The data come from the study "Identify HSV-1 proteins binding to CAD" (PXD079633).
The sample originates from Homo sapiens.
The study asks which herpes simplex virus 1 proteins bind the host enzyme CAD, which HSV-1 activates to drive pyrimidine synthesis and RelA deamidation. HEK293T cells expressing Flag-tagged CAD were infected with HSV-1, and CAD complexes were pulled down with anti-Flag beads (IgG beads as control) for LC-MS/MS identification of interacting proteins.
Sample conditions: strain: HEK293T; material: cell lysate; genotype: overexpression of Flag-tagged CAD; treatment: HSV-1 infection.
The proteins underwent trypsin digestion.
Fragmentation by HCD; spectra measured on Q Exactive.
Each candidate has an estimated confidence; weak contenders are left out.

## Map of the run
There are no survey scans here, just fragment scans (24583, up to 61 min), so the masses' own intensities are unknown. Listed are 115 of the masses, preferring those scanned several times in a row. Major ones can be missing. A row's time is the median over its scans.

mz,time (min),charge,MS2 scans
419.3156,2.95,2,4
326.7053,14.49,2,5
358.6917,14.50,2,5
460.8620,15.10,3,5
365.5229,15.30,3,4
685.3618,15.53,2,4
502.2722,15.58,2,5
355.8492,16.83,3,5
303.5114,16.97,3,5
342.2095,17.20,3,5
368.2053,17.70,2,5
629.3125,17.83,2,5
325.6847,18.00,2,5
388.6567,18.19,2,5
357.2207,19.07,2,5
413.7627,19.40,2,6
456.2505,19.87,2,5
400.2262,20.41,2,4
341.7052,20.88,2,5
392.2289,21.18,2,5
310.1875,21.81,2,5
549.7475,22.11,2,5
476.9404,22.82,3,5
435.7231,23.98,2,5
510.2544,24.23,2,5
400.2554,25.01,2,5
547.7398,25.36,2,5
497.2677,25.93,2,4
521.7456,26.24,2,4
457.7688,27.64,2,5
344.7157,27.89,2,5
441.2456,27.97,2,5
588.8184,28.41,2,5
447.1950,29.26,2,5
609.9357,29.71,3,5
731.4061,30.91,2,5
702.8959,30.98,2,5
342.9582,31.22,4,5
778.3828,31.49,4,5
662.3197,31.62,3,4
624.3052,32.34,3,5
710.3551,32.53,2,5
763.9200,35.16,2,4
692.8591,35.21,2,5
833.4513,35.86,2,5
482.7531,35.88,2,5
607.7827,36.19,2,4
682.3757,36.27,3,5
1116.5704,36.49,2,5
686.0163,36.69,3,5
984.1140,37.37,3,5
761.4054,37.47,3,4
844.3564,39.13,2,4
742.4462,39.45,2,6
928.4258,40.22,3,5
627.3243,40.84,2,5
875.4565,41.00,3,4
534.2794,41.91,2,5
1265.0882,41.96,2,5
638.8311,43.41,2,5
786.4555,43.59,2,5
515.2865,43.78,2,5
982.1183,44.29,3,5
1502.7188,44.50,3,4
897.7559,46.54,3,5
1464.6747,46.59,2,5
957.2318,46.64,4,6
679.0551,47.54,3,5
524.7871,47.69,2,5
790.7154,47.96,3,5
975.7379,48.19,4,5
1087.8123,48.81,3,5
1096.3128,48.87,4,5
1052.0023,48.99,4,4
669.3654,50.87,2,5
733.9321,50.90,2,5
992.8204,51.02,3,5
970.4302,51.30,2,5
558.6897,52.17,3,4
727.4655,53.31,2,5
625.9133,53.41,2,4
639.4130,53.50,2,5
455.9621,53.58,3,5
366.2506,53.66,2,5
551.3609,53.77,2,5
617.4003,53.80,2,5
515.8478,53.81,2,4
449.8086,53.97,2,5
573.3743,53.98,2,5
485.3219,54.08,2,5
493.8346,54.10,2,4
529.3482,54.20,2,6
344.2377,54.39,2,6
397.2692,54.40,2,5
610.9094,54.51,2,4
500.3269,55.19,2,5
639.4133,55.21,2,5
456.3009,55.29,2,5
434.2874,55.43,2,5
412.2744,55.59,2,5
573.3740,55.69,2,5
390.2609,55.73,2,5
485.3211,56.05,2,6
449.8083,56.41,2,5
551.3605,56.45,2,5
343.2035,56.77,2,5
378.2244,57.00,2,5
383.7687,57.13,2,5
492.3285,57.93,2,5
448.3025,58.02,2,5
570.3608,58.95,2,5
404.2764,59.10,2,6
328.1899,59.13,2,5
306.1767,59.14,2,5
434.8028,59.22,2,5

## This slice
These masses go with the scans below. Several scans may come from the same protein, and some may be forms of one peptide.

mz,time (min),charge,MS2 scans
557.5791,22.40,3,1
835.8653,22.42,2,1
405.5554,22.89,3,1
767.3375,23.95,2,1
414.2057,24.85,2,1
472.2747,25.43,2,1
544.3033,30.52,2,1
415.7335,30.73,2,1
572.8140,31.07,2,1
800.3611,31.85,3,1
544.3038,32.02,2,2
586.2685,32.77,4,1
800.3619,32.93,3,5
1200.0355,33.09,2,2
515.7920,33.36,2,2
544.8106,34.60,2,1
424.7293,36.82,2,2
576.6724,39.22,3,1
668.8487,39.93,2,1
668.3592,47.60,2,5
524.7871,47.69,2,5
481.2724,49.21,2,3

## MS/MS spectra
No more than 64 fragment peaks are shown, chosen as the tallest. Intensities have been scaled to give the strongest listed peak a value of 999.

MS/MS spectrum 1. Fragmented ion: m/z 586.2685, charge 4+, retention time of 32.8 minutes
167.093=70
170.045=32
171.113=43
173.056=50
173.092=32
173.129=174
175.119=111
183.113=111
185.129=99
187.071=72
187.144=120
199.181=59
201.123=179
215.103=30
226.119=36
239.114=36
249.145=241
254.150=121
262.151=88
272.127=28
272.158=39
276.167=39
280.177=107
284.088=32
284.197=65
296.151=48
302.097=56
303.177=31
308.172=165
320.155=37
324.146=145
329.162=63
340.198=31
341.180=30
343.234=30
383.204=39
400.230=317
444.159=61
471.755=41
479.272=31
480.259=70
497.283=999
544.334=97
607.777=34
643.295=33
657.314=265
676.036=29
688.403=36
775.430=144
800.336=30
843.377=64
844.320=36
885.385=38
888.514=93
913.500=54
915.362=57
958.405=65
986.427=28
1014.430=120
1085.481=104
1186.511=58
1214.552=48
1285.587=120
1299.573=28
Possible sequences: {"VTAVDWHFEEAVDGEC[Carbamidomethyl]PPQR": 0.99}
Protein: Multifunctional protein CAD (CAD, P27708)
Peak labels: 497.283 -> y4 | 400.230 -> y3 | 657.314 -> y5 | 249.145 -> y4++ | 201.123 -> b2 | 173.129 -> a2 | 324.146 -> WH internal | 254.150 -> b3-H2O | 1285.587 -> b11 | 175.119 -> y1 | 183.113 -> b2-H2O | 187.071 -> GE internal | 480.259 -> y4-NH3 | 958.405 -> y8 | 843.377 -> y7 | 329.162 -> y5++ | 302.097 -> DGE internal | 173.056 -> DG internal | 1214.552 -> b10 | 296.151 -> WH-CO internal | 171.113 -> AV internal | 383.204 -> y3-NH3 | 272.158 -> b3 | 226.119 -> PQ internal | 607.777 -> b10++ | 643.295 -> b11++ | 173.092 -> TA internal | 284.088 -> DGE-H2O internal | 303.177 -> y2 | 479.272 -> y4-H2O | 215.103 -> VD internal | 986.427 -> y16++

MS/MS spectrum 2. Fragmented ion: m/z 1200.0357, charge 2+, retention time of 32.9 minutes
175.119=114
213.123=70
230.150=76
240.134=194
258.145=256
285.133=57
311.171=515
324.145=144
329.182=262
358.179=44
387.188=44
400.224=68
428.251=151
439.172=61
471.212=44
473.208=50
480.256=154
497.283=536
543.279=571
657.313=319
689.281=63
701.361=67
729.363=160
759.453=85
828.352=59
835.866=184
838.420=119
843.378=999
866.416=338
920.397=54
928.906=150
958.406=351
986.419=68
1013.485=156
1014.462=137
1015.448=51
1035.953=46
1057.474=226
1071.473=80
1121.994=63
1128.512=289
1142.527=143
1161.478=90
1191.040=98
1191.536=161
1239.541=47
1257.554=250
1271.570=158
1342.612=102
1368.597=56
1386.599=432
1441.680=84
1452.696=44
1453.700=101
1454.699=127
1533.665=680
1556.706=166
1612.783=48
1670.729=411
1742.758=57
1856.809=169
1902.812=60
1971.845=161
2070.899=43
Compared with scan 1, the neutral mass is about 57.01 Da heavier. Recurring here: scan 1's y1, y4, y5, y7, y8 and y16++. Shifted by that mass: scan 1's b10 to 1271.570, b11 to 1342.612.
Possible sequences: {"[Carbamidomethyl]-VTAVDWHFEEAVDGEC[Carbamidomethyl]PPQR": 0.75}
Protein: Multifunctional protein CAD (CAD, P27708), if the peptide is right
Peak labels: 843.378 -> y7 | 1533.665 -> y13 | 543.279 -> b5 | 497.283 -> y4 | 311.171 -> b3-H2O | 1386.599 -> y12 | 1670.729 -> y14 | 958.406 -> y8 | 866.416 -> b7 | 657.313 -> y5 | 1128.512 -> y10 | 329.182 -> b3 | 258.145 -> b2 | 1257.554 -> y11 | 1057.474 -> y9 | 240.134 -> b2-H2O | 835.866 -> y14++ | 1856.809 -> y15 | 1556.706 -> b13 | 1971.845 -> y16 | 1191.536 -> precursor-NH3++ | 729.363 -> b6 | 1271.570 -> b10 | 1013.485 -> b8 | 480.256 -> y4-NH3 | 428.251 -> b4 | 928.906 -> y15++ | 324.145 -> WH internal | 1142.527 -> b9 | 838.420 -> a7 | 175.119 -> y1 | 1342.612 -> b11 | 1191.040 -> precursor-H2O++ | 1441.680 -> b12 | 1071.473 -> y18++ | 230.150 -> a2 | 986.419 -> y16++ | 701.361 -> a6 | 1121.994 -> y19++ | 439.172 -> DWH internal | 1902.812 -> b16 | 1742.758 -> b15 | 285.133 -> HF internal | 1368.597 -> y12-H2O | 920.397 -> y15-NH3++ | 1239.541 -> y11-H2O | 1035.953 -> y17++ | 387.188 -> TAVD internal | 471.212 -> WHF internal | 2070.899 -> y17

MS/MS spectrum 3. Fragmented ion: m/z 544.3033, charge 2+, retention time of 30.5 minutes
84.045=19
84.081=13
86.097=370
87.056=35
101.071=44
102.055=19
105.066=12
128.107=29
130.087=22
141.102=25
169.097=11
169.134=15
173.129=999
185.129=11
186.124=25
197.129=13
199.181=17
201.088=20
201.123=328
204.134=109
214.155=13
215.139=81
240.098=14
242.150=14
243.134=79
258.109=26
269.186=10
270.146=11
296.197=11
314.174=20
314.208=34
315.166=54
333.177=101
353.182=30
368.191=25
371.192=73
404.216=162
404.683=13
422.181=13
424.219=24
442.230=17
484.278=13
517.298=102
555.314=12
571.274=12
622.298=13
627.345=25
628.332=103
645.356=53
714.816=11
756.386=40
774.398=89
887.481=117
Possible sequences: {"SILEQLAEK[Carbamidomethyl]": 0.70}
Protein: Multifunctional protein CAD (CAD, P27708), if the peptide is right
Peak labels: 173.129 -> a2 | 86.097 -> imm L/I | 201.123 -> b2 | 404.216 -> y3 | 887.481 -> y7 | 204.134 -> y1 | 628.332 -> y5-NH3 | 517.298 -> y4 | 333.177 -> y2 | 774.398 -> y6 | 215.139 -> LE-CO internal | 243.134 -> LE internal | 371.192 -> LEQ internal | 315.166 -> y2-H2O | 645.356 -> y5 | 101.071 -> imm Q | 756.386 -> y6-H2O | 314.208 -> b3 | 353.182 -> LEQ-H2O internal | 258.109 -> EQ internal | 186.124 -> y1-H2O | 627.345 -> y5-H2O | 314.174 -> y5-H2O++ | 201.088 -> AE internal | 84.045 -> imm E-H2O | 102.055 -> imm E | 442.230 -> EQLA internal | 242.150 -> QL internal | 240.098 -> EQ-H2O internal | 484.278 -> ILEQ internal | 214.155 -> QL-CO internal | 296.197 -> b3-H2O | 185.129 -> LA internal

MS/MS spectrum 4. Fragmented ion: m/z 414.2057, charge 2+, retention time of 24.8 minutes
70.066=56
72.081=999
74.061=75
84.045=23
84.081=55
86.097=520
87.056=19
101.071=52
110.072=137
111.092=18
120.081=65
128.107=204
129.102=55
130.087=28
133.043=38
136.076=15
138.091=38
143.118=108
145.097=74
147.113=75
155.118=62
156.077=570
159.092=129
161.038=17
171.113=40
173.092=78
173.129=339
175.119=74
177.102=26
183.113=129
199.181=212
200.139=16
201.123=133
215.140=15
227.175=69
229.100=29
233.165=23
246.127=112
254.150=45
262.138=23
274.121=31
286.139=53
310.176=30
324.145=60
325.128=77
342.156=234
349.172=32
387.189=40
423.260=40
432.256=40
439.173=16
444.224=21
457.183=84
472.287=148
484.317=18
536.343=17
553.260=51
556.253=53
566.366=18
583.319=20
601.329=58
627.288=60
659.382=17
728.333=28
Possible sequences: {"VTAVDWH": 0.99}
Protein: Multifunctional protein CAD (CAD, P27708)
Peak labels: 72.081 -> imm V | 156.077 -> y1 | 173.129 -> a2 | 342.156 -> y2 | 110.072 -> imm H | 201.123 -> b2 | 159.092 -> imm W | 183.113 -> b2-H2O | 143.118 -> AV-CO internal | 457.183 -> y3 | 173.092 -> TA internal | 74.061 -> imm T | 145.097 -> TA-CO internal | 324.145 -> y2-H2O | 627.288 -> y5 | 286.139 -> AVD internal | 556.253 -> y4 | 254.150 -> b3-H2O | 387.189 -> TAVD internal | 171.113 -> AV internal | 728.333 -> y6 | 439.173 -> y3-H2O

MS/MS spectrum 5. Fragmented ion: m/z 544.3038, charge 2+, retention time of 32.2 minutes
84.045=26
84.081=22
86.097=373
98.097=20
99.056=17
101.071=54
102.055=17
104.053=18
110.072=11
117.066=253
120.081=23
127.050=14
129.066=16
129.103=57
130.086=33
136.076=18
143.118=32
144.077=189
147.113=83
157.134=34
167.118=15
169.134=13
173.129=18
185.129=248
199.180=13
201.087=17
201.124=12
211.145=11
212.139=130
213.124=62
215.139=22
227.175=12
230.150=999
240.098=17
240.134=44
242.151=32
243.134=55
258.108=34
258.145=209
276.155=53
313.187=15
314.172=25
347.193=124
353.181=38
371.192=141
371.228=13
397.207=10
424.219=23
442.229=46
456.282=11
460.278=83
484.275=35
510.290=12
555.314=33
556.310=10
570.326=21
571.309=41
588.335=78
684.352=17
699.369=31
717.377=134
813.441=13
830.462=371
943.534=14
Possible sequences: {"[Carbamidomethyl]-SILEQLAEK": 0.70}
Protein: Multifunctional protein CAD (CAD, P27708), if the peptide is right
Peak labels: 230.150 -> a2 | 86.097 -> imm L/I | 830.462 -> y7 | 117.066 -> a1 | 185.129 -> LA internal | 258.145 -> b2 | 371.192 -> LEQ internal | 717.377 -> y6 | 347.193 -> y3 | 147.113 -> y1 | 460.278 -> y4 | 588.335 -> y5 | 129.103 -> y1-H2O | 243.134 -> LE internal | 101.071 -> imm Q | 276.155 -> y2 | 442.229 -> EQLA internal | 240.134 -> b2-H2O | 571.309 -> y5-NH3 | 353.181 -> LEQ-H2O internal | 484.275 -> ILEQ internal | 157.134 -> LA-CO internal | 258.108 -> EQ internal | 130.086 -> y1-NH3 | 242.151 -> QL internal | 699.369 -> y6-H2O | 84.045 -> imm E-H2O | 314.172 -> LAE internal | 84.081 -> imm K-NH3 | 215.139 -> LE-CO internal | 570.326 -> y5-H2O | 102.055 -> imm E | 201.087 -> AE internal | 240.098 -> EQ-H2O internal | 313.187 -> QLA internal | 813.441 -> y7-NH3 | 371.228 -> b3 | 199.180 -> IL-CO internal | 227.175 -> IL internal

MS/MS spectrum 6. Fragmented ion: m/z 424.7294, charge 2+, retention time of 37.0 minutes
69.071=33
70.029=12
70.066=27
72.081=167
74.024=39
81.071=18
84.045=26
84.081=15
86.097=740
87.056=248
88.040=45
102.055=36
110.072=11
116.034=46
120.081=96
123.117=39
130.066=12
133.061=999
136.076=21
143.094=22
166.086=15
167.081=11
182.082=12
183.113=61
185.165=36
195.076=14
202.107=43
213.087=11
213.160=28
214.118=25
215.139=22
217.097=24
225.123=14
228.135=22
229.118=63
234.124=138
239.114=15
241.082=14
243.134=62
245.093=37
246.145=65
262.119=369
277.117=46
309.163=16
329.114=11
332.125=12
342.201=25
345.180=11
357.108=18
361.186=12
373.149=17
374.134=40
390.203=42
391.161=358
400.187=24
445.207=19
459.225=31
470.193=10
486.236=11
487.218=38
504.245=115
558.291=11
Possible sequences: {"NFELVIN": 0.95}
Protein: Multifunctional protein CAD (CAD, P27708)
Peak labels: 133.061 -> y1 | 86.097 -> imm L/I | 262.119 -> b2 | 391.161 -> b3 | 87.056 -> a1 | 72.081 -> imm V | 234.124 -> a2 | 504.245 -> b4 | 120.081 -> imm F | 246.145 -> y2 | 229.118 -> y2-NH3 | 243.134 -> EL internal | 116.034 -> y1-NH3 | 277.117 -> FE internal | 390.203 -> FEL internal | 374.134 -> b3-NH3 | 487.218 -> b4-NH3 | 245.093 -> b2-NH3 | 102.055 -> imm E | 185.165 -> LV-CO internal | 213.160 -> LV internal | 84.045 -> imm E-H2O | 342.201 -> ELV internal | 215.139 -> EL-CO internal | 228.135 -> y2-H2O | 373.149 -> b3-H2O | 225.123 -> EL-H2O internal | 486.236 -> b4-H2O

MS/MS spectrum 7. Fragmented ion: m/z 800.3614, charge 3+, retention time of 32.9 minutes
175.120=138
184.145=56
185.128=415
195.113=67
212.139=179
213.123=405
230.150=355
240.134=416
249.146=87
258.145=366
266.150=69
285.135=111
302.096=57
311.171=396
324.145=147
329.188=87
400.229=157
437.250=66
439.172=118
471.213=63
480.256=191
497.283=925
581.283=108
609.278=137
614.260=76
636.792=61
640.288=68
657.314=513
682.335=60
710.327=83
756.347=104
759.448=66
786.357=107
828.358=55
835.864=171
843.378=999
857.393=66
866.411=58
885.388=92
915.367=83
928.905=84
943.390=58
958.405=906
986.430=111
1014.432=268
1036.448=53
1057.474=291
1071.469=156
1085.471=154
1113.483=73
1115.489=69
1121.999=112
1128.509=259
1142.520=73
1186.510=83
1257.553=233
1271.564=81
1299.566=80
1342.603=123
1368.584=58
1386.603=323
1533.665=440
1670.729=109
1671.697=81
Against scan 1, the neutral mass is about 57.02 Da heavier. The peaks in common include that scan's y1, y3, y4, y4++, y5, y7 and y8. Moved by the same mass: that scan's b2 to 258.145, b10 to 1271.564, b11 to 1342.603.
Possible sequences: {"[Carbamidomethyl]-VTAVDWHFEEAVDGEC[Carbamidomethyl]PPQR": 0.80}
Protein: Multifunctional protein CAD (CAD, P27708), if the peptide is right
Peak labels: 843.378 -> y7 | 497.283 -> y4 | 958.405 -> y8 | 657.314 -> y5 | 1533.665 -> y13 | 240.134 -> b2-H2O | 311.171 -> b3-H2O | 258.145 -> b2 | 230.150 -> a2 | 1386.603 -> y12 | 1057.474 -> y9 | 1128.509 -> y10 | 1257.553 -> y11 | 480.256 -> y4-NH3 | 835.864 -> y14++ | 400.229 -> y3 | 1071.469 -> y18++ | 324.145 -> WH internal | 175.120 -> y1 | 1342.603 -> b11 | 439.172 -> DWH internal | 1121.999 -> y19++ | 285.135 -> HF internal | 1670.729 -> y14 | 786.357 -> y6 | 249.146 -> y4++ | 928.905 -> y15++ | 1271.564 -> b10 | 1113.483 -> y19-NH3++ | 1142.520 -> b9 | 640.288 -> y5-NH3 | 195.113 -> PP internal | 471.213 -> WHF internal | 866.411 -> b7 | 1368.584 -> y12-H2O | 302.096 -> DGE internal

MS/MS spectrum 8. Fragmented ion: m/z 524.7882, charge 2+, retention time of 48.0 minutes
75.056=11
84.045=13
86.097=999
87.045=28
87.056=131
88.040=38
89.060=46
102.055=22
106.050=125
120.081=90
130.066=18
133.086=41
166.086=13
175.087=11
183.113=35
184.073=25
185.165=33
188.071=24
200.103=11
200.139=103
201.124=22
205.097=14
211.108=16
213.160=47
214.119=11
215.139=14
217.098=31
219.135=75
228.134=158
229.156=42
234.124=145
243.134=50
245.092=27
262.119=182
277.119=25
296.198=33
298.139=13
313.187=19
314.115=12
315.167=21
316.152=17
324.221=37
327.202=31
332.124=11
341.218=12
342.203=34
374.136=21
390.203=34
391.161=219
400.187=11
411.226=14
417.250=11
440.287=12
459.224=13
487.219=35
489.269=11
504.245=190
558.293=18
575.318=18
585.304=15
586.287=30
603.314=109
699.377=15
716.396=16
Compared with scan 6, the neutral mass is about 200.12 Da heavier. Recurring here: scan 6's b2, b3 and b4.
Possible sequences: {"NFELVINLS": 0.99}
Protein: Multifunctional protein CAD (CAD, P27708)
Peak labels: 86.097 -> imm L/I | 391.161 -> b3 | 504.245 -> b4 | 262.119 -> b2 | 228.134 -> IN internal | 234.124 -> a2 | 87.056 -> a1 | 106.050 -> y1 | 603.314 -> b5 | 200.139 -> IN-CO internal | 120.081 -> imm F | 219.135 -> y2 | 243.134 -> EL internal | 213.160 -> LV internal | 88.040 -> y1-H2O | 487.219 -> b4-NH3 | 390.203 -> FEL internal | 342.203 -> ELV internal | 185.165 -> LV-CO internal | 327.202 -> VIN internal | 586.287 -> b5-NH3 | 245.092 -> b2-NH3 | 277.119 -> FE internal | 201.124 -> y2-H2O | 102.055 -> imm E | 315.167 -> y3-H2O | 374.136 -> b3-NH3 | 575.318 -> a5 | 316.152 -> y3-NH3 | 716.396 -> b6 | 585.304 -> b5-H2O | 699.377 -> b6-NH3 | 215.139 -> EL-CO internal | 84.045 -> imm E-H2O | 341.218 -> INL internal | 440.287 -> LVIN internal | 489.269 -> FELV internal

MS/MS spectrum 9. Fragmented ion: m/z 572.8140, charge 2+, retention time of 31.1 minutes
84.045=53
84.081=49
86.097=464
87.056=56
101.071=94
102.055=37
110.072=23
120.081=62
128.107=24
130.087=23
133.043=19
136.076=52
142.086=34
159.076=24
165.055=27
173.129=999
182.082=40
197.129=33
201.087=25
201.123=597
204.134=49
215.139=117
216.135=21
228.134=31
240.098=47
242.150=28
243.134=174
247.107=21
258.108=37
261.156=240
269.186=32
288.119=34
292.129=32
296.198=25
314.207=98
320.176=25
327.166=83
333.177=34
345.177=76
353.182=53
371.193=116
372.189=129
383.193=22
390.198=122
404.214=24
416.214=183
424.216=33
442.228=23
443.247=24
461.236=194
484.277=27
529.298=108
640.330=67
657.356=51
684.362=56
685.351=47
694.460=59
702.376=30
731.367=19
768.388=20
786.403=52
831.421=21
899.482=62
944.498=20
Possible sequences: {"SILEQLAEKN": 0.99}
Protein: Multifunctional protein CAD (CAD, P27708)
Peak labels: 173.129 -> a2 | 201.123 -> b2 | 86.097 -> imm L/I | 261.156 -> y2 | 461.236 -> y4 | 416.214 -> y7++ | 243.134 -> LE internal | 372.189 -> y3-H2O | 390.198 -> y3 | 215.139 -> LE-CO internal | 371.193 -> LEQ internal | 529.298 -> y9++ | 314.207 -> b3 | 101.071 -> imm Q | 87.056 -> imm N | 684.362 -> y6-H2O | 84.045 -> imm E-H2O | 353.182 -> LEQ-H2O internal | 84.081 -> imm K-NH3 | 685.351 -> y6-NH3 | 240.098 -> EQ-H2O internal | 102.055 -> imm E | 258.108 -> EQ internal | 702.376 -> y6 | 242.150 -> QL internal | 484.277 -> ILEQ internal | 201.087 -> AE internal | 296.198 -> b3-H2O | 443.247 -> b4 | 442.228 -> EQLA internal | 831.421 -> y7 | 944.498 -> y8

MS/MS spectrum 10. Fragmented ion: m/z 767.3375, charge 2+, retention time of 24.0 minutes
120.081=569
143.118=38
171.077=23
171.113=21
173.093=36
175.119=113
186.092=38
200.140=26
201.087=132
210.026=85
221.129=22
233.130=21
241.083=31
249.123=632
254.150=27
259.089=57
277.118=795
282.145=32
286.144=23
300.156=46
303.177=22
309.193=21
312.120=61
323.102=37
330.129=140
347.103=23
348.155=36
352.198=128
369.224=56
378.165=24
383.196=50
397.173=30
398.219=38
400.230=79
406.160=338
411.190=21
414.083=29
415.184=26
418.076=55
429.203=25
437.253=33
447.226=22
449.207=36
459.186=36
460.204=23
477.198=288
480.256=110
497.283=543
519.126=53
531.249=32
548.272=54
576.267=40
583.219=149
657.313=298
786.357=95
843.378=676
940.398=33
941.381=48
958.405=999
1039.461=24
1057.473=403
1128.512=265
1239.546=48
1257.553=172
Against scan 1, the neutral mass is about 808.38 Da lighter. The peaks in common include that scan's y1, y2, y3, y4, y5, y7 and y8. Moved by the same mass: scan 1's b10 to 406.160 (b3 here), b11 to 477.198 (b4 here).
Possible sequences: {"FEEAVDGEC[Carbamidomethyl]PPQR": 0.99}
Protein: Multifunctional protein CAD (CAD, P27708)
Peak labels: 958.405 -> y8 | 277.118 -> b2 | 843.378 -> y7 | 249.123 -> a2 | 120.081 -> imm F | 497.283 -> y4 | 1057.473 -> y9 | 406.160 -> b3 | 657.313 -> y5 | 477.198 -> b4 | 1128.512 -> y10 | 1257.553 -> y11 | 330.129 -> EEA internal | 201.087 -> EA internal | 175.119 -> y1 | 480.256 -> y4-NH3 | 786.357 -> y6 | 400.230 -> y3 | 312.120 -> EEA-H2O internal | 548.272 -> a5 | 1239.546 -> y11-H2O | 941.381 -> y8-NH3 | 300.156 -> EAV internal | 576.267 -> b5 | 143.118 -> AV-CO internal | 173.093 -> EA-CO internal | 459.186 -> b4-H2O | 940.398 -> y8-H2O | 282.145 -> EAV-H2O internal | 415.184 -> EAVD internal | 1039.461 -> y9-H2O | 378.165 -> a3 | 347.103 -> GEC[Carbamidomethyl] internal | 303.177 -> y2 | 171.113 -> AV internal

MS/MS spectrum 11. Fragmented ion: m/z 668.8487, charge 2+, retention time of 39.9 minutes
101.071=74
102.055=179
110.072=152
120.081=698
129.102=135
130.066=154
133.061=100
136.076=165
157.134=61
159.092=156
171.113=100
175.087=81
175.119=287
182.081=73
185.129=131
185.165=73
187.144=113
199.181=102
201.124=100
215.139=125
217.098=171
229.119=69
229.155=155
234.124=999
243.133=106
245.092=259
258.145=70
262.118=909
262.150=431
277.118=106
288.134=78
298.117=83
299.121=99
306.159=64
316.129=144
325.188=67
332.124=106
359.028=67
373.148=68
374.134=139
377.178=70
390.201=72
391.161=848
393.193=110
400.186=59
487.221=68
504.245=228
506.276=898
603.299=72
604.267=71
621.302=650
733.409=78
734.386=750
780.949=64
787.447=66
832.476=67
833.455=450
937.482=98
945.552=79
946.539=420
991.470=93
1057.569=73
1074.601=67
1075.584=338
Against scan 8, the neutral mass is about 288.12 Da heavier. Shared peaks include that scan's b2, b3 and b4.
Possible sequences: {"NFELVIN[Deamidated]LSMR": 0.99}
Protein: Multifunctional protein CAD (CAD, P27708)
Peak labels: 234.124 -> a2 | 262.118 -> b2 | 506.276 -> y4 | 391.161 -> b3 | 734.386 -> y6 | 120.081 -> imm F | 621.302 -> y5 | 833.455 -> y7 | 946.539 -> y8 | 1075.584 -> y9 | 175.119 -> y1 | 245.092 -> b2-NH3 | 504.245 -> b4 | 102.055 -> imm E | 374.134 -> b3-NH3 | 215.139 -> EL-CO internal | 393.193 -> y3 | 243.133 -> EL internal | 277.118 -> FE internal | 201.124 -> LS internal | 1057.569 -> y9-H2O | 390.201 -> FEL internal | 229.119 -> IN[Deamidated] internal | 373.148 -> b3-H2O | 487.221 -> b4-NH3 | 306.159 -> y2

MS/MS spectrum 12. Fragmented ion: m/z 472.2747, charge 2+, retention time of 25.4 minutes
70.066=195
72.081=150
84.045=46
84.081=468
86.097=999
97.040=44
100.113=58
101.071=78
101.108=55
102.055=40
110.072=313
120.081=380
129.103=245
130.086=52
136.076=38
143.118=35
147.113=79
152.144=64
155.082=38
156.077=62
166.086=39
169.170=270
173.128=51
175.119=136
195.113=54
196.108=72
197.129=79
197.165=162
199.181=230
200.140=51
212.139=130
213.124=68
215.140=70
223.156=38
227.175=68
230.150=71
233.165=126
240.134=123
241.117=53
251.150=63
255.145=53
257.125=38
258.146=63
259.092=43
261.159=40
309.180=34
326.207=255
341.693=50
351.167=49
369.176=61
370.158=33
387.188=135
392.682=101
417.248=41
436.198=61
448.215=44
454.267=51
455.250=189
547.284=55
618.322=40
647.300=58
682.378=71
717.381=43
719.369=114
Possible sequences: no confident match

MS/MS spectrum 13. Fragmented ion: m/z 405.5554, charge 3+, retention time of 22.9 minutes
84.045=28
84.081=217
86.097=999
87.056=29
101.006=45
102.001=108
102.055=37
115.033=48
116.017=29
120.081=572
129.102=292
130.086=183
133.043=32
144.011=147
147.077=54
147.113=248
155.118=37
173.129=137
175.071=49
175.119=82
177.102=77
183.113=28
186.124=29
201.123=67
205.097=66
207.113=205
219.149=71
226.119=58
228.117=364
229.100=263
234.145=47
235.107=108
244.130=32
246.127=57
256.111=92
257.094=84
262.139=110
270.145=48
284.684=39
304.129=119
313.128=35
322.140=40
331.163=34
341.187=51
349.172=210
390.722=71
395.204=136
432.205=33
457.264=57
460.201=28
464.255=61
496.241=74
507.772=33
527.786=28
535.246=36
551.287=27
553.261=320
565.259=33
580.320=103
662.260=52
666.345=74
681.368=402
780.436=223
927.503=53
Possible sequences: {"LSSFVTK[Carbamidomethyl]GYR": 0.75}
Protein: Multifunctional protein CAD (CAD, P27708), if the peptide is right
Peak labels: 86.097 -> imm L/I | 120.081 -> imm F | 681.368 -> y5 | 780.436 -> y6 | 207.113 -> SF-CO internal | 173.129 -> a2 | 395.204 -> y3 | 304.129 -> SSF-H2O internal | 235.107 -> SF internal | 580.320 -> y4 | 175.119 -> y1 | 390.722 -> y6++ | 201.123 -> b2 | 464.255 -> y7++ | 147.077 -> SS-CO internal | 927.503 -> y7 | 341.187 -> y5++ | 175.071 -> SS internal | 270.145 -> b3-H2O | 322.140 -> SSF internal | 507.772 -> y8++ | 183.113 -> b2-H2O | 551.287 -> y9++

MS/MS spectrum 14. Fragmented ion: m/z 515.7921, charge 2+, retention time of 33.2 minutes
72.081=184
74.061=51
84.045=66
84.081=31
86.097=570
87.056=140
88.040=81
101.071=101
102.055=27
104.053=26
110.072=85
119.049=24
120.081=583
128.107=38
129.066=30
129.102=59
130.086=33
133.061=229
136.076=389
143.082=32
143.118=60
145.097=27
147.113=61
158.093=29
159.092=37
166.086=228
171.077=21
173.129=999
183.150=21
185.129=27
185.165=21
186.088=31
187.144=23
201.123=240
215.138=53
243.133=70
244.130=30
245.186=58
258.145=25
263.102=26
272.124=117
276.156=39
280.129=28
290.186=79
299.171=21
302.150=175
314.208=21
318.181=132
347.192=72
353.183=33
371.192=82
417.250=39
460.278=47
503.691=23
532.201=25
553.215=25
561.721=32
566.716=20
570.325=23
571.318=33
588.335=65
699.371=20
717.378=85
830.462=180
Compared with scan 9, the neutral mass is about 114.04 Da lighter. The peaks in common include scan 9's b2 and b3. Shifted by that mass: that scan's y2 to 147.113 (y1 here), y3 to 276.156 (y2 here), y4 to 347.192 (y3 here), y6 to 588.335 (y5 here), y7 to 717.378 (y6 here).
Possible sequences: {"SILEQLAEK": 0.99}
Protein: Multifunctional protein CAD (CAD, P27708)
Peak labels: 173.129 -> a2 | 86.097 -> imm L/I | 201.123 -> b2 | 830.462 -> y7 | 101.071 -> imm Q | 717.378 -> y6 | 371.192 -> LEQ internal | 347.192 -> y3 | 243.133 -> LE internal | 84.045 -> imm E-H2O | 588.335 -> y5 | 147.113 -> y1 | 129.102 -> y1-H2O | 215.138 -> LE-CO internal | 460.278 -> y4 | 276.156 -> y2 | 130.086 -> y1-NH3 | 353.183 -> LEQ-H2O internal | 84.081 -> imm K-NH3 | 102.055 -> imm E | 185.129 -> LA internal | 258.145 -> y2-H2O | 570.325 -> y5-H2O | 314.208 -> b3 | 699.371 -> y6-H2O

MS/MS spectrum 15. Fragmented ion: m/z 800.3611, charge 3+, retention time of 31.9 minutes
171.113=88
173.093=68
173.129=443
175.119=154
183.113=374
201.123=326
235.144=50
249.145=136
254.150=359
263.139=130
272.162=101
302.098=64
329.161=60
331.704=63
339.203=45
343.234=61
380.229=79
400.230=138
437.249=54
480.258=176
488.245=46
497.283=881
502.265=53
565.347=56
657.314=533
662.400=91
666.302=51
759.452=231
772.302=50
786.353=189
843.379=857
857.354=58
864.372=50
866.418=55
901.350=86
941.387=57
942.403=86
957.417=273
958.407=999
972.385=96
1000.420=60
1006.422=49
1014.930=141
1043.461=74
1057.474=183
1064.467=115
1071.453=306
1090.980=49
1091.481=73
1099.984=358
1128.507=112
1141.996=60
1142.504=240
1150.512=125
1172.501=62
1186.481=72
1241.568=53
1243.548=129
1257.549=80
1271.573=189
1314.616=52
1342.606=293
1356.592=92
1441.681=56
Compared with scan 1, this peptide measures about 57.02 Da heavier. The peaks in common include that scan's y1, y3, y4, y4++, y5, y5++, y7 and y8. Moved by the same mass, divided by the ion's charge: that scan's b10 to 1271.573, b11 to 1342.606, y16++ to 1014.930.
Possible sequences: {"VTAVDWH[Carbamidomethyl]FEEAVDGEC[Carbamidomethyl]PPQR": 0.85}
Protein: Multifunctional protein CAD (CAD, P27708)
Peak labels: 958.407 -> y8 | 497.283 -> y4 | 843.379 -> y7 | 657.314 -> y5 | 173.129 -> a2 | 183.113 -> b2-H2O | 254.150 -> b3-H2O | 1099.984 -> y18++ | 201.123 -> b2 | 1342.606 -> b11 | 957.417 -> y15++ | 786.353 -> y6 | 1271.573 -> b10 | 1057.474 -> y9 | 480.258 -> y4-NH3 | 175.119 -> y1 | 1014.930 -> y16++ | 400.230 -> y3 | 249.145 -> y4++ | 1150.512 -> y19++ | 1064.467 -> y17++ | 1128.507 -> y10 | 272.162 -> b3 | 171.113 -> AV internal | 1257.549 -> y11 | 1091.481 -> y18-NH3++ | 173.093 -> TA internal | 302.098 -> DGE internal | 1141.996 -> y19-NH3++ | 329.161 -> y5++ | 1000.420 -> b17++ | 941.387 -> y8-NH3 | 1441.681 -> b12 | 866.418 -> b7 | 1314.616 -> a11 | 864.372 -> y14++ | 1006.422 -> y16-NH3++ | 1090.980 -> y18-H2O++

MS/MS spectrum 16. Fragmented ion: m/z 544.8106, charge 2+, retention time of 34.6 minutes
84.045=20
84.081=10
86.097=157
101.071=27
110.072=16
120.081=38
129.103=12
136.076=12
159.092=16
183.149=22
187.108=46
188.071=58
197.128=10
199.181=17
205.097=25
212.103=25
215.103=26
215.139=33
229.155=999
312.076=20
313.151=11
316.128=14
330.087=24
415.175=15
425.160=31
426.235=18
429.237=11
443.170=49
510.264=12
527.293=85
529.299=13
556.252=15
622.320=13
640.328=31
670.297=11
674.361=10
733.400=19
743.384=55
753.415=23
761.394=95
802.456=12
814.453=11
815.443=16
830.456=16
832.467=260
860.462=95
Possible sequences: {"RLAADFSVPL": 0.50}
Protein: Multifunctional protein CAD (CAD, P27708), if the peptide is right
Peak labels: 229.155 -> y2 | 832.467 -> a8 | 86.097 -> imm L/I | 860.462 -> b8 | 761.394 -> b7 | 527.293 -> b5 | 743.384 -> b7-H2O | 187.108 -> SV internal | 120.081 -> imm F | 733.400 -> a7 | 510.264 -> b5-NH3 | 197.128 -> VP internal | 674.361 -> b6

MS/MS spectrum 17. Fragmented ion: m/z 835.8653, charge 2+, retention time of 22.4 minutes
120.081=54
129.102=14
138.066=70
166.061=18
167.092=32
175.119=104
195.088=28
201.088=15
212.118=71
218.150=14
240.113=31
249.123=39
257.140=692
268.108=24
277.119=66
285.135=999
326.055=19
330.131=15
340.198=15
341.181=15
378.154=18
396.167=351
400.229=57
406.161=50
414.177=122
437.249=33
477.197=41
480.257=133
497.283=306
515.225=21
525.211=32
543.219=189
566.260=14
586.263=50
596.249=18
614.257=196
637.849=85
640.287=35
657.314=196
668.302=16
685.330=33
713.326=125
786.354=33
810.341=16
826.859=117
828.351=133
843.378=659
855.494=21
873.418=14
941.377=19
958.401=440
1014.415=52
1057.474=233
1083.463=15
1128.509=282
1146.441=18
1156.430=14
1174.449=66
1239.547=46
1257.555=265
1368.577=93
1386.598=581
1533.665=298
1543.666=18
Relative to scan 10, the neutral mass is about 137.06 Da heavier. The peaks in common include scan 10's y4, y5, y6, y7, y8, y9, y10 and y11. Moved by the same mass: that scan's b2 to 414.177 (b3 here), b3 to 543.219 (b4 here), b4 to 614.257 (b5 here), b5 to 713.326 (b6 here).
Possible sequences: {"HFEEAVDGEC[Carbamidomethyl]PPQR": 0.99}
Protein: Multifunctional protein CAD (CAD, P27708)
Peak labels: 285.135 -> b2 | 257.140 -> a2 | 843.378 -> y7 | 1386.598 -> y12 | 958.401 -> y8 | 396.167 -> b3-H2O | 497.283 -> y4 | 1533.665 -> y13 | 1128.509 -> y10 | 1257.555 -> y11 | 1057.474 -> y9 | 657.314 -> y5 | 614.257 -> b5 | 543.219 -> b4 | 480.257 -> y4-NH3 | 828.351 -> b7 | 713.326 -> b6 | 414.177 -> b3 | 826.859 -> precursor-H2O++ | 175.119 -> y1 | 277.119 -> FE internal | 1174.449 -> b10 | 400.229 -> y3 | 120.081 -> imm F | 1014.415 -> b9 | 586.263 -> a5 | 406.161 -> FEE internal | 1239.547 -> y11-H2O | 477.197 -> FEEA internal | 249.123 -> FE-CO internal | 640.287 -> y5-NH3 | 786.354 -> y6 | 685.330 -> a6 | 525.211 -> b4-H2O | 515.225 -> a4 | 941.377 -> y8-NH3 | 596.249 -> b5-H2O | 810.341 -> b7-H2O | 330.131 -> EEA internal | 201.088 -> EA internal | 1156.430 -> b10-H2O

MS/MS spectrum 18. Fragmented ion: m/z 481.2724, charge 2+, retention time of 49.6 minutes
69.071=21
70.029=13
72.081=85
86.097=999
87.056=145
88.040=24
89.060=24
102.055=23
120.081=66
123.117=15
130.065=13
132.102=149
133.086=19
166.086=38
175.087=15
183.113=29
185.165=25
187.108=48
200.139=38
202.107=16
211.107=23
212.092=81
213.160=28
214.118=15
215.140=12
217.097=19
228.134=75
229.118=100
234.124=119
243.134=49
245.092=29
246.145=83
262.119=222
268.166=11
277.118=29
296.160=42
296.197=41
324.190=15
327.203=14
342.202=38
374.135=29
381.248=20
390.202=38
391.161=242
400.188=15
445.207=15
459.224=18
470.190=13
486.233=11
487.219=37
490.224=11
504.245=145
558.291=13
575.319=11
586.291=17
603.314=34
Relative to scan 8, the neutral mass is about 87.03 Da lighter. The peaks in common include that scan's b2, b3, b4 and b5. Shifted by that mass: that scan's y2 to 132.102 (y1 here).
Possible sequences: {"NFELVINL": 0.99}
Protein: Multifunctional protein CAD (CAD, P27708)
Peak labels: 86.097 -> imm L/I | 391.161 -> b3 | 262.119 -> b2 | 132.102 -> y1 | 87.056 -> a1 | 504.245 -> b4 | 234.124 -> a2 | 229.118 -> y2-NH3 | 72.081 -> imm V | 246.145 -> y2 | 228.134 -> y2-H2O | 120.081 -> imm F | 243.134 -> EL internal | 342.202 -> y3-NH3 | 390.202 -> FEL internal | 487.219 -> b4-NH3 | 603.314 -> b5 | 245.092 -> b2-NH3 | 277.118 -> FE internal | 374.135 -> b3-NH3 | 213.160 -> LV internal | 185.165 -> LV-CO internal | 102.055 -> imm E | 586.291 -> b5-NH3 | 327.203 -> VIN internal | 215.140 -> EL-CO internal | 575.319 -> a5 | 486.233 -> b4-H2O

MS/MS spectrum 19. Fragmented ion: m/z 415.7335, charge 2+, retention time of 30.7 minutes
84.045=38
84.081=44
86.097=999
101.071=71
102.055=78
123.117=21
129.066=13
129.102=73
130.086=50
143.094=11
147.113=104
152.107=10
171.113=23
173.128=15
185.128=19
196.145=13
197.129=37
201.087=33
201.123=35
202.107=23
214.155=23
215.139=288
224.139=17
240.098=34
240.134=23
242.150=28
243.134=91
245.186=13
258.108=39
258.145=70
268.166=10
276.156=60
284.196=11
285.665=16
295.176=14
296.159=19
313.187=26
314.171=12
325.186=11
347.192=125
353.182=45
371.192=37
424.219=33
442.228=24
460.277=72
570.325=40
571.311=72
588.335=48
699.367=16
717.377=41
Against scan 14, the neutral mass is about 200.12 Da lighter. The peaks in common include that scan's y1, y2, y3, y4, y5 and y6.
Possible sequences: {"LEQLAEK": 0.99}
Protein: Multifunctional protein CAD (CAD, P27708)
Peak labels: 86.097 -> imm L/I | 215.139 -> a2 | 347.192 -> y3 | 147.113 -> y1 | 243.134 -> b2 | 102.055 -> imm E | 129.102 -> y1-H2O | 571.311 -> y5-NH3 | 460.277 -> y4 | 101.071 -> imm Q | 258.145 -> y2-H2O | 276.156 -> y2 | 130.086 -> y1-NH3 | 588.335 -> y5 | 353.182 -> b3-H2O | 84.081 -> imm K-NH3 | 717.377 -> y6 | 570.325 -> y5-H2O | 258.108 -> EQ internal | 84.045 -> imm E-H2O | 371.192 -> b3 | 240.098 -> EQ-H2O internal | 201.087 -> AE internal | 242.150 -> QL internal | 313.187 -> QLA internal | 442.228 -> EQLA internal | 214.155 -> QL-CO internal | 296.159 -> LAE-H2O internal | 185.128 -> LA internal | 285.665 -> y5-H2O++ | 699.367 -> y6-H2O | 314.171 -> LAE internal

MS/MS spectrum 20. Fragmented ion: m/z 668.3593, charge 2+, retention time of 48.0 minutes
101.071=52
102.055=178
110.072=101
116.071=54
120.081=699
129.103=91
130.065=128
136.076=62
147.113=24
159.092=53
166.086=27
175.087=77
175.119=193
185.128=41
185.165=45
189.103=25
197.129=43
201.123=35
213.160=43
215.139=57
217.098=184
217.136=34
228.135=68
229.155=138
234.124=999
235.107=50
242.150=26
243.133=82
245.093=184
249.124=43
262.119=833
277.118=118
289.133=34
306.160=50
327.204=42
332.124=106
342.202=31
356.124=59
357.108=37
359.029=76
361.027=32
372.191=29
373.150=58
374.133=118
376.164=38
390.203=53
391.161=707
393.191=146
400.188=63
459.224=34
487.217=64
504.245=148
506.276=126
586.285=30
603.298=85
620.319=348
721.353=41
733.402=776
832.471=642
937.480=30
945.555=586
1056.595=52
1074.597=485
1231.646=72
Compared with scan 11, this peptide measures about 0.98 Da lighter. Recurring here: that scan's b2, b3, b4, y1, y2, y3 and y4. Shifted by that mass: that scan's y5 to 620.319, y6 to 733.402, y7 to 832.471, y8 to 945.555, y9 to 1074.597.
Possible sequences: {"NFELVINLSMR": 0.99}
Protein: Multifunctional protein CAD (CAD, P27708)
Peak labels: 234.124 -> a2 | 262.119 -> b2 | 733.402 -> y6 | 391.161 -> b3 | 120.081 -> imm F | 832.471 -> y7 | 945.555 -> y8 | 1074.597 -> y9 | 620.319 -> y5 | 175.119 -> y1 | 245.093 -> b2-NH3 | 102.055 -> imm E | 504.245 -> b4 | 393.191 -> y3 | 506.276 -> y4 | 277.118 -> FE internal | 374.133 -> b3-NH3 | 603.298 -> y5-NH3 | 243.133 -> EL internal | 228.135 -> IN internal | 487.217 -> b4-NH3 | 373.150 -> b3-H2O | 215.139 -> EL-CO internal | 390.203 -> FEL internal | 1056.595 -> y9-H2O | 306.160 -> y2 | 185.165 -> LV-CO internal | 249.124 -> FE-CO internal | 213.160 -> LV internal | 327.204 -> VIN internal | 376.164 -> y3-NH3 | 201.123 -> LS internal | 289.133 -> y2-NH3 | 342.202 -> ELV internal | 586.285 -> b5-NH3 | 372.191 -> FEL-H2O internal

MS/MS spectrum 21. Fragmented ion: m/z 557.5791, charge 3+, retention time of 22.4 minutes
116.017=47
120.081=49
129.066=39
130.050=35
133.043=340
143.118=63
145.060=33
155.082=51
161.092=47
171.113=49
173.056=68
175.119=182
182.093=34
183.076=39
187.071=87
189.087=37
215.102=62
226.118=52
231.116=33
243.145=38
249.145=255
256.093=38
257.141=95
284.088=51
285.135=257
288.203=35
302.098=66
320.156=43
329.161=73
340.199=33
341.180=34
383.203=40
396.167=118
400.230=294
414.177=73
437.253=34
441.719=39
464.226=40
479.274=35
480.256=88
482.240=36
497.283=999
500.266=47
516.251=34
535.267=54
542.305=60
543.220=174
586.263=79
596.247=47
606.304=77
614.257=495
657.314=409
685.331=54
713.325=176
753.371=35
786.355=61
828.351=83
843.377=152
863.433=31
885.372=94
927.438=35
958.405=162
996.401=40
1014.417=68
Same neutral mass as scan 17, at another charge and at about the same time. Recurring here: that scan's b9, y1, y3, y4, y5, y6, y7 and y8.
Possible sequences: {"HFEEAVDGEC[Carbamidomethyl]PPQR": 0.99}
Protein: Multifunctional protein CAD (CAD, P27708)
Peak labels: 497.283 -> y4 | 614.257 -> b5 | 657.314 -> y5 | 133.043 -> imm C(cam) | 400.230 -> y3 | 285.135 -> b2 | 249.145 -> y4++ | 175.119 -> y1 | 713.325 -> b6 | 543.220 -> b4 | 958.405 -> y8 | 843.377 -> y7 | 396.167 -> b3-H2O | 257.141 -> a2 | 885.372 -> b8 | 480.256 -> y4-NH3 | 187.071 -> GE internal | 828.351 -> b7 | 586.263 -> a5 | 329.161 -> y5++ | 414.177 -> b3 | 173.056 -> DG internal | 1014.417 -> b9 | 302.098 -> DGE internal | 143.118 -> AV-CO internal | 215.102 -> VD internal | 786.355 -> y6 | 685.331 -> a6 | 226.118 -> PQ internal | 284.088 -> DGE-H2O internal | 171.113 -> AV internal | 120.081 -> imm F | 596.247 -> b5-H2O | 996.401 -> b9-H2O | 383.203 -> y3-NH3 | 479.274 -> y4-H2O | 145.060 -> DG-CO internal

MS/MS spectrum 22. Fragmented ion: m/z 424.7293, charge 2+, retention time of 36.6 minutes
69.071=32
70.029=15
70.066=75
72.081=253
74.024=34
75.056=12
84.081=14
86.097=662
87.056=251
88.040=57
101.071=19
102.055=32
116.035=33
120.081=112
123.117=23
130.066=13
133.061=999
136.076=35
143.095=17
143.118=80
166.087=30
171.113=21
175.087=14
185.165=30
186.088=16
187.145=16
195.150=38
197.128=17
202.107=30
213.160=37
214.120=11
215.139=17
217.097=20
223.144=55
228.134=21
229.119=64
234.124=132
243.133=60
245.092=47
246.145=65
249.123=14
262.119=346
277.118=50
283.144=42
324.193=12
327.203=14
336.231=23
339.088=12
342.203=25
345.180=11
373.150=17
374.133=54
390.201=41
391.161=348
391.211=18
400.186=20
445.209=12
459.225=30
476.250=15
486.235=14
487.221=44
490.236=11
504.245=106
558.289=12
Same precursor as scan 6 and at about the same time. Shared peaks include scan 6's b2, b3, b4, y1 and y2.
Possible sequences: {"NFELVIN": 0.95}
Protein: Multifunctional protein CAD (CAD, P27708)
Peak labels: 133.061 -> y1 | 86.097 -> imm L/I | 391.161 -> b3 | 262.119 -> b2 | 72.081 -> imm V | 87.056 -> a1 | 234.124 -> a2 | 120.081 -> imm F | 504.245 -> b4 | 246.145 -> y2 | 229.119 -> y2-NH3 | 243.133 -> EL internal | 374.133 -> b3-NH3 | 277.118 -> FE internal | 245.092 -> b2-NH3 | 487.221 -> b4-NH3 | 390.201 -> FEL internal | 213.160 -> LV internal | 116.035 -> y1-NH3 | 102.055 -> imm E | 185.165 -> LV-CO internal | 342.203 -> ELV internal | 228.134 -> y2-H2O | 373.150 -> b3-H2O | 215.139 -> EL-CO internal | 476.250 -> a4 | 486.235 -> b4-H2O | 327.203 -> y3-H2O | 249.123 -> FE-CO internal | 324.193 -> ELV-H2O internal

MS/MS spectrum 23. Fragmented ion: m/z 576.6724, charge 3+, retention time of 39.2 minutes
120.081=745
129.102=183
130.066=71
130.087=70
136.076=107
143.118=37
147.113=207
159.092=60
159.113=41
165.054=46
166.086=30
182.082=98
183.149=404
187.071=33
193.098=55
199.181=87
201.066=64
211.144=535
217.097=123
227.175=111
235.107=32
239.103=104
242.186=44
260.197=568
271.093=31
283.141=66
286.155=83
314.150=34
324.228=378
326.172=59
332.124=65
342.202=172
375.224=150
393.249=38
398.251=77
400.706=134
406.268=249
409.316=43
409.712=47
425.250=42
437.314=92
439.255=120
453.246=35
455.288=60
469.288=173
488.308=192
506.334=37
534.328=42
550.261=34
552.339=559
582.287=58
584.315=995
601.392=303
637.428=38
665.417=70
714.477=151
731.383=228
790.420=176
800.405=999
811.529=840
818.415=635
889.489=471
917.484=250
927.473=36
Possible sequences: {"[Carbamidomethyl]-RLAADFSVPLIIDIK": 0.65}
Protein: Multifunctional protein CAD (CAD, P27708), if the peptide is right
Peak labels: 800.405 -> b7-H2O | 584.315 -> b5 | 811.529 -> y7 | 120.081 -> imm F | 818.415 -> b7 | 260.197 -> y2 | 552.339 -> PLIID internal | 211.144 -> PL internal | 889.489 -> a8 | 183.149 -> PL-CO internal | 324.228 -> PLI internal | 601.392 -> y5 | 917.484 -> b8 | 406.268 -> y7++ | 731.383 -> b6 | 147.113 -> y1 | 488.308 -> y4 | 129.102 -> y1-H2O | 790.420 -> a7 | 469.288 -> b4 | 342.202 -> IID internal | 714.477 -> y6 | 375.224 -> y3 | 400.706 -> b7-H2O++ | 217.097 -> FS-H2O internal | 227.175 -> LI internal | 437.314 -> PLII internal | 199.181 -> LI-CO internal | 398.251 -> b3 | 130.087 -> y1-NH3 | 455.288 -> LIID internal | 409.712 -> b7++ | 242.186 -> y2-H2O | 187.071 -> AD internal | 235.107 -> FS internal

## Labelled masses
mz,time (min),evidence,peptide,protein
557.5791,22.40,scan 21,HFEEAVDGEC[Carbamidomethyl]PPQR,CAD
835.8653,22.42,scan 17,HFEEAVDGEC[Carbamidomethyl]PPQR,CAD
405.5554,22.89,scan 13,LSSFVTK[Carbamidomethyl]GYR (uncertain),"CAD, if the peptide is right"
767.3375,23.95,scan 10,FEEAVDGEC[Carbamidomethyl]PPQR,CAD
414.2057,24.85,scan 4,VTAVDWH,CAD
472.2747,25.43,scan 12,no label,-
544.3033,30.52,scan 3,SILEQLAEK[Carbamidomethyl] (uncertain),"CAD, if the peptide is right"
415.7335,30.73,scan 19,LEQLAEK,CAD
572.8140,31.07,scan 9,SILEQLAEKN,CAD
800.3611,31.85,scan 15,VTAVDWH[Carbamidomethyl]FEEAVDGEC[Carbamidomethyl]PPQR,CAD
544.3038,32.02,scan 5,[Carbamidomethyl]-SILEQLAEK (uncertain),"CAD, if the peptide is right"
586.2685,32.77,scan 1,VTAVDWHFEEAVDGEC[Carbamidomethyl]PPQR,CAD
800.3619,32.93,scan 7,[Carbamidomethyl]-VTAVDWHFEEAVDGEC[Carbamidomethyl]PPQR (uncertain),"CAD, if the peptide is right"
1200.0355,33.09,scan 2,[Carbamidomethyl]-VTAVDWHFEEAVDGEC[Carbamidomethyl]PPQR (uncertain),"CAD, if the peptide is right"
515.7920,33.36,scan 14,SILEQLAEK,CAD
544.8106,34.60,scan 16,RLAADFSVPL (uncertain),"CAD, if the peptide is right"
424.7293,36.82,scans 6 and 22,NFELVIN,CAD
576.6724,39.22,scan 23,[Carbamidomethyl]-RLAADFSVPLIIDIK (uncertain),"CAD, if the peptide is right"
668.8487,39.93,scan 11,NFELVIN[Deamidated]LSMR,CAD
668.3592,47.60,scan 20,NFELVINLSMR,CAD
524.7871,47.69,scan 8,NFELVINLS,CAD
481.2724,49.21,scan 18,NFELVINL,CAD

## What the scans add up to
- Scans 1, 4, 6, 8, 9, 10, 11, 14, 15, 17, 18, 19, 20, 21 and 22: 11 peptides of Multifunctional protein CAD (CAD, P27708). These scans cover residues 1359-1398 of its 2225 residues. Scans 2, 3, 5, 7, 13, 16 and 23 may belong here too.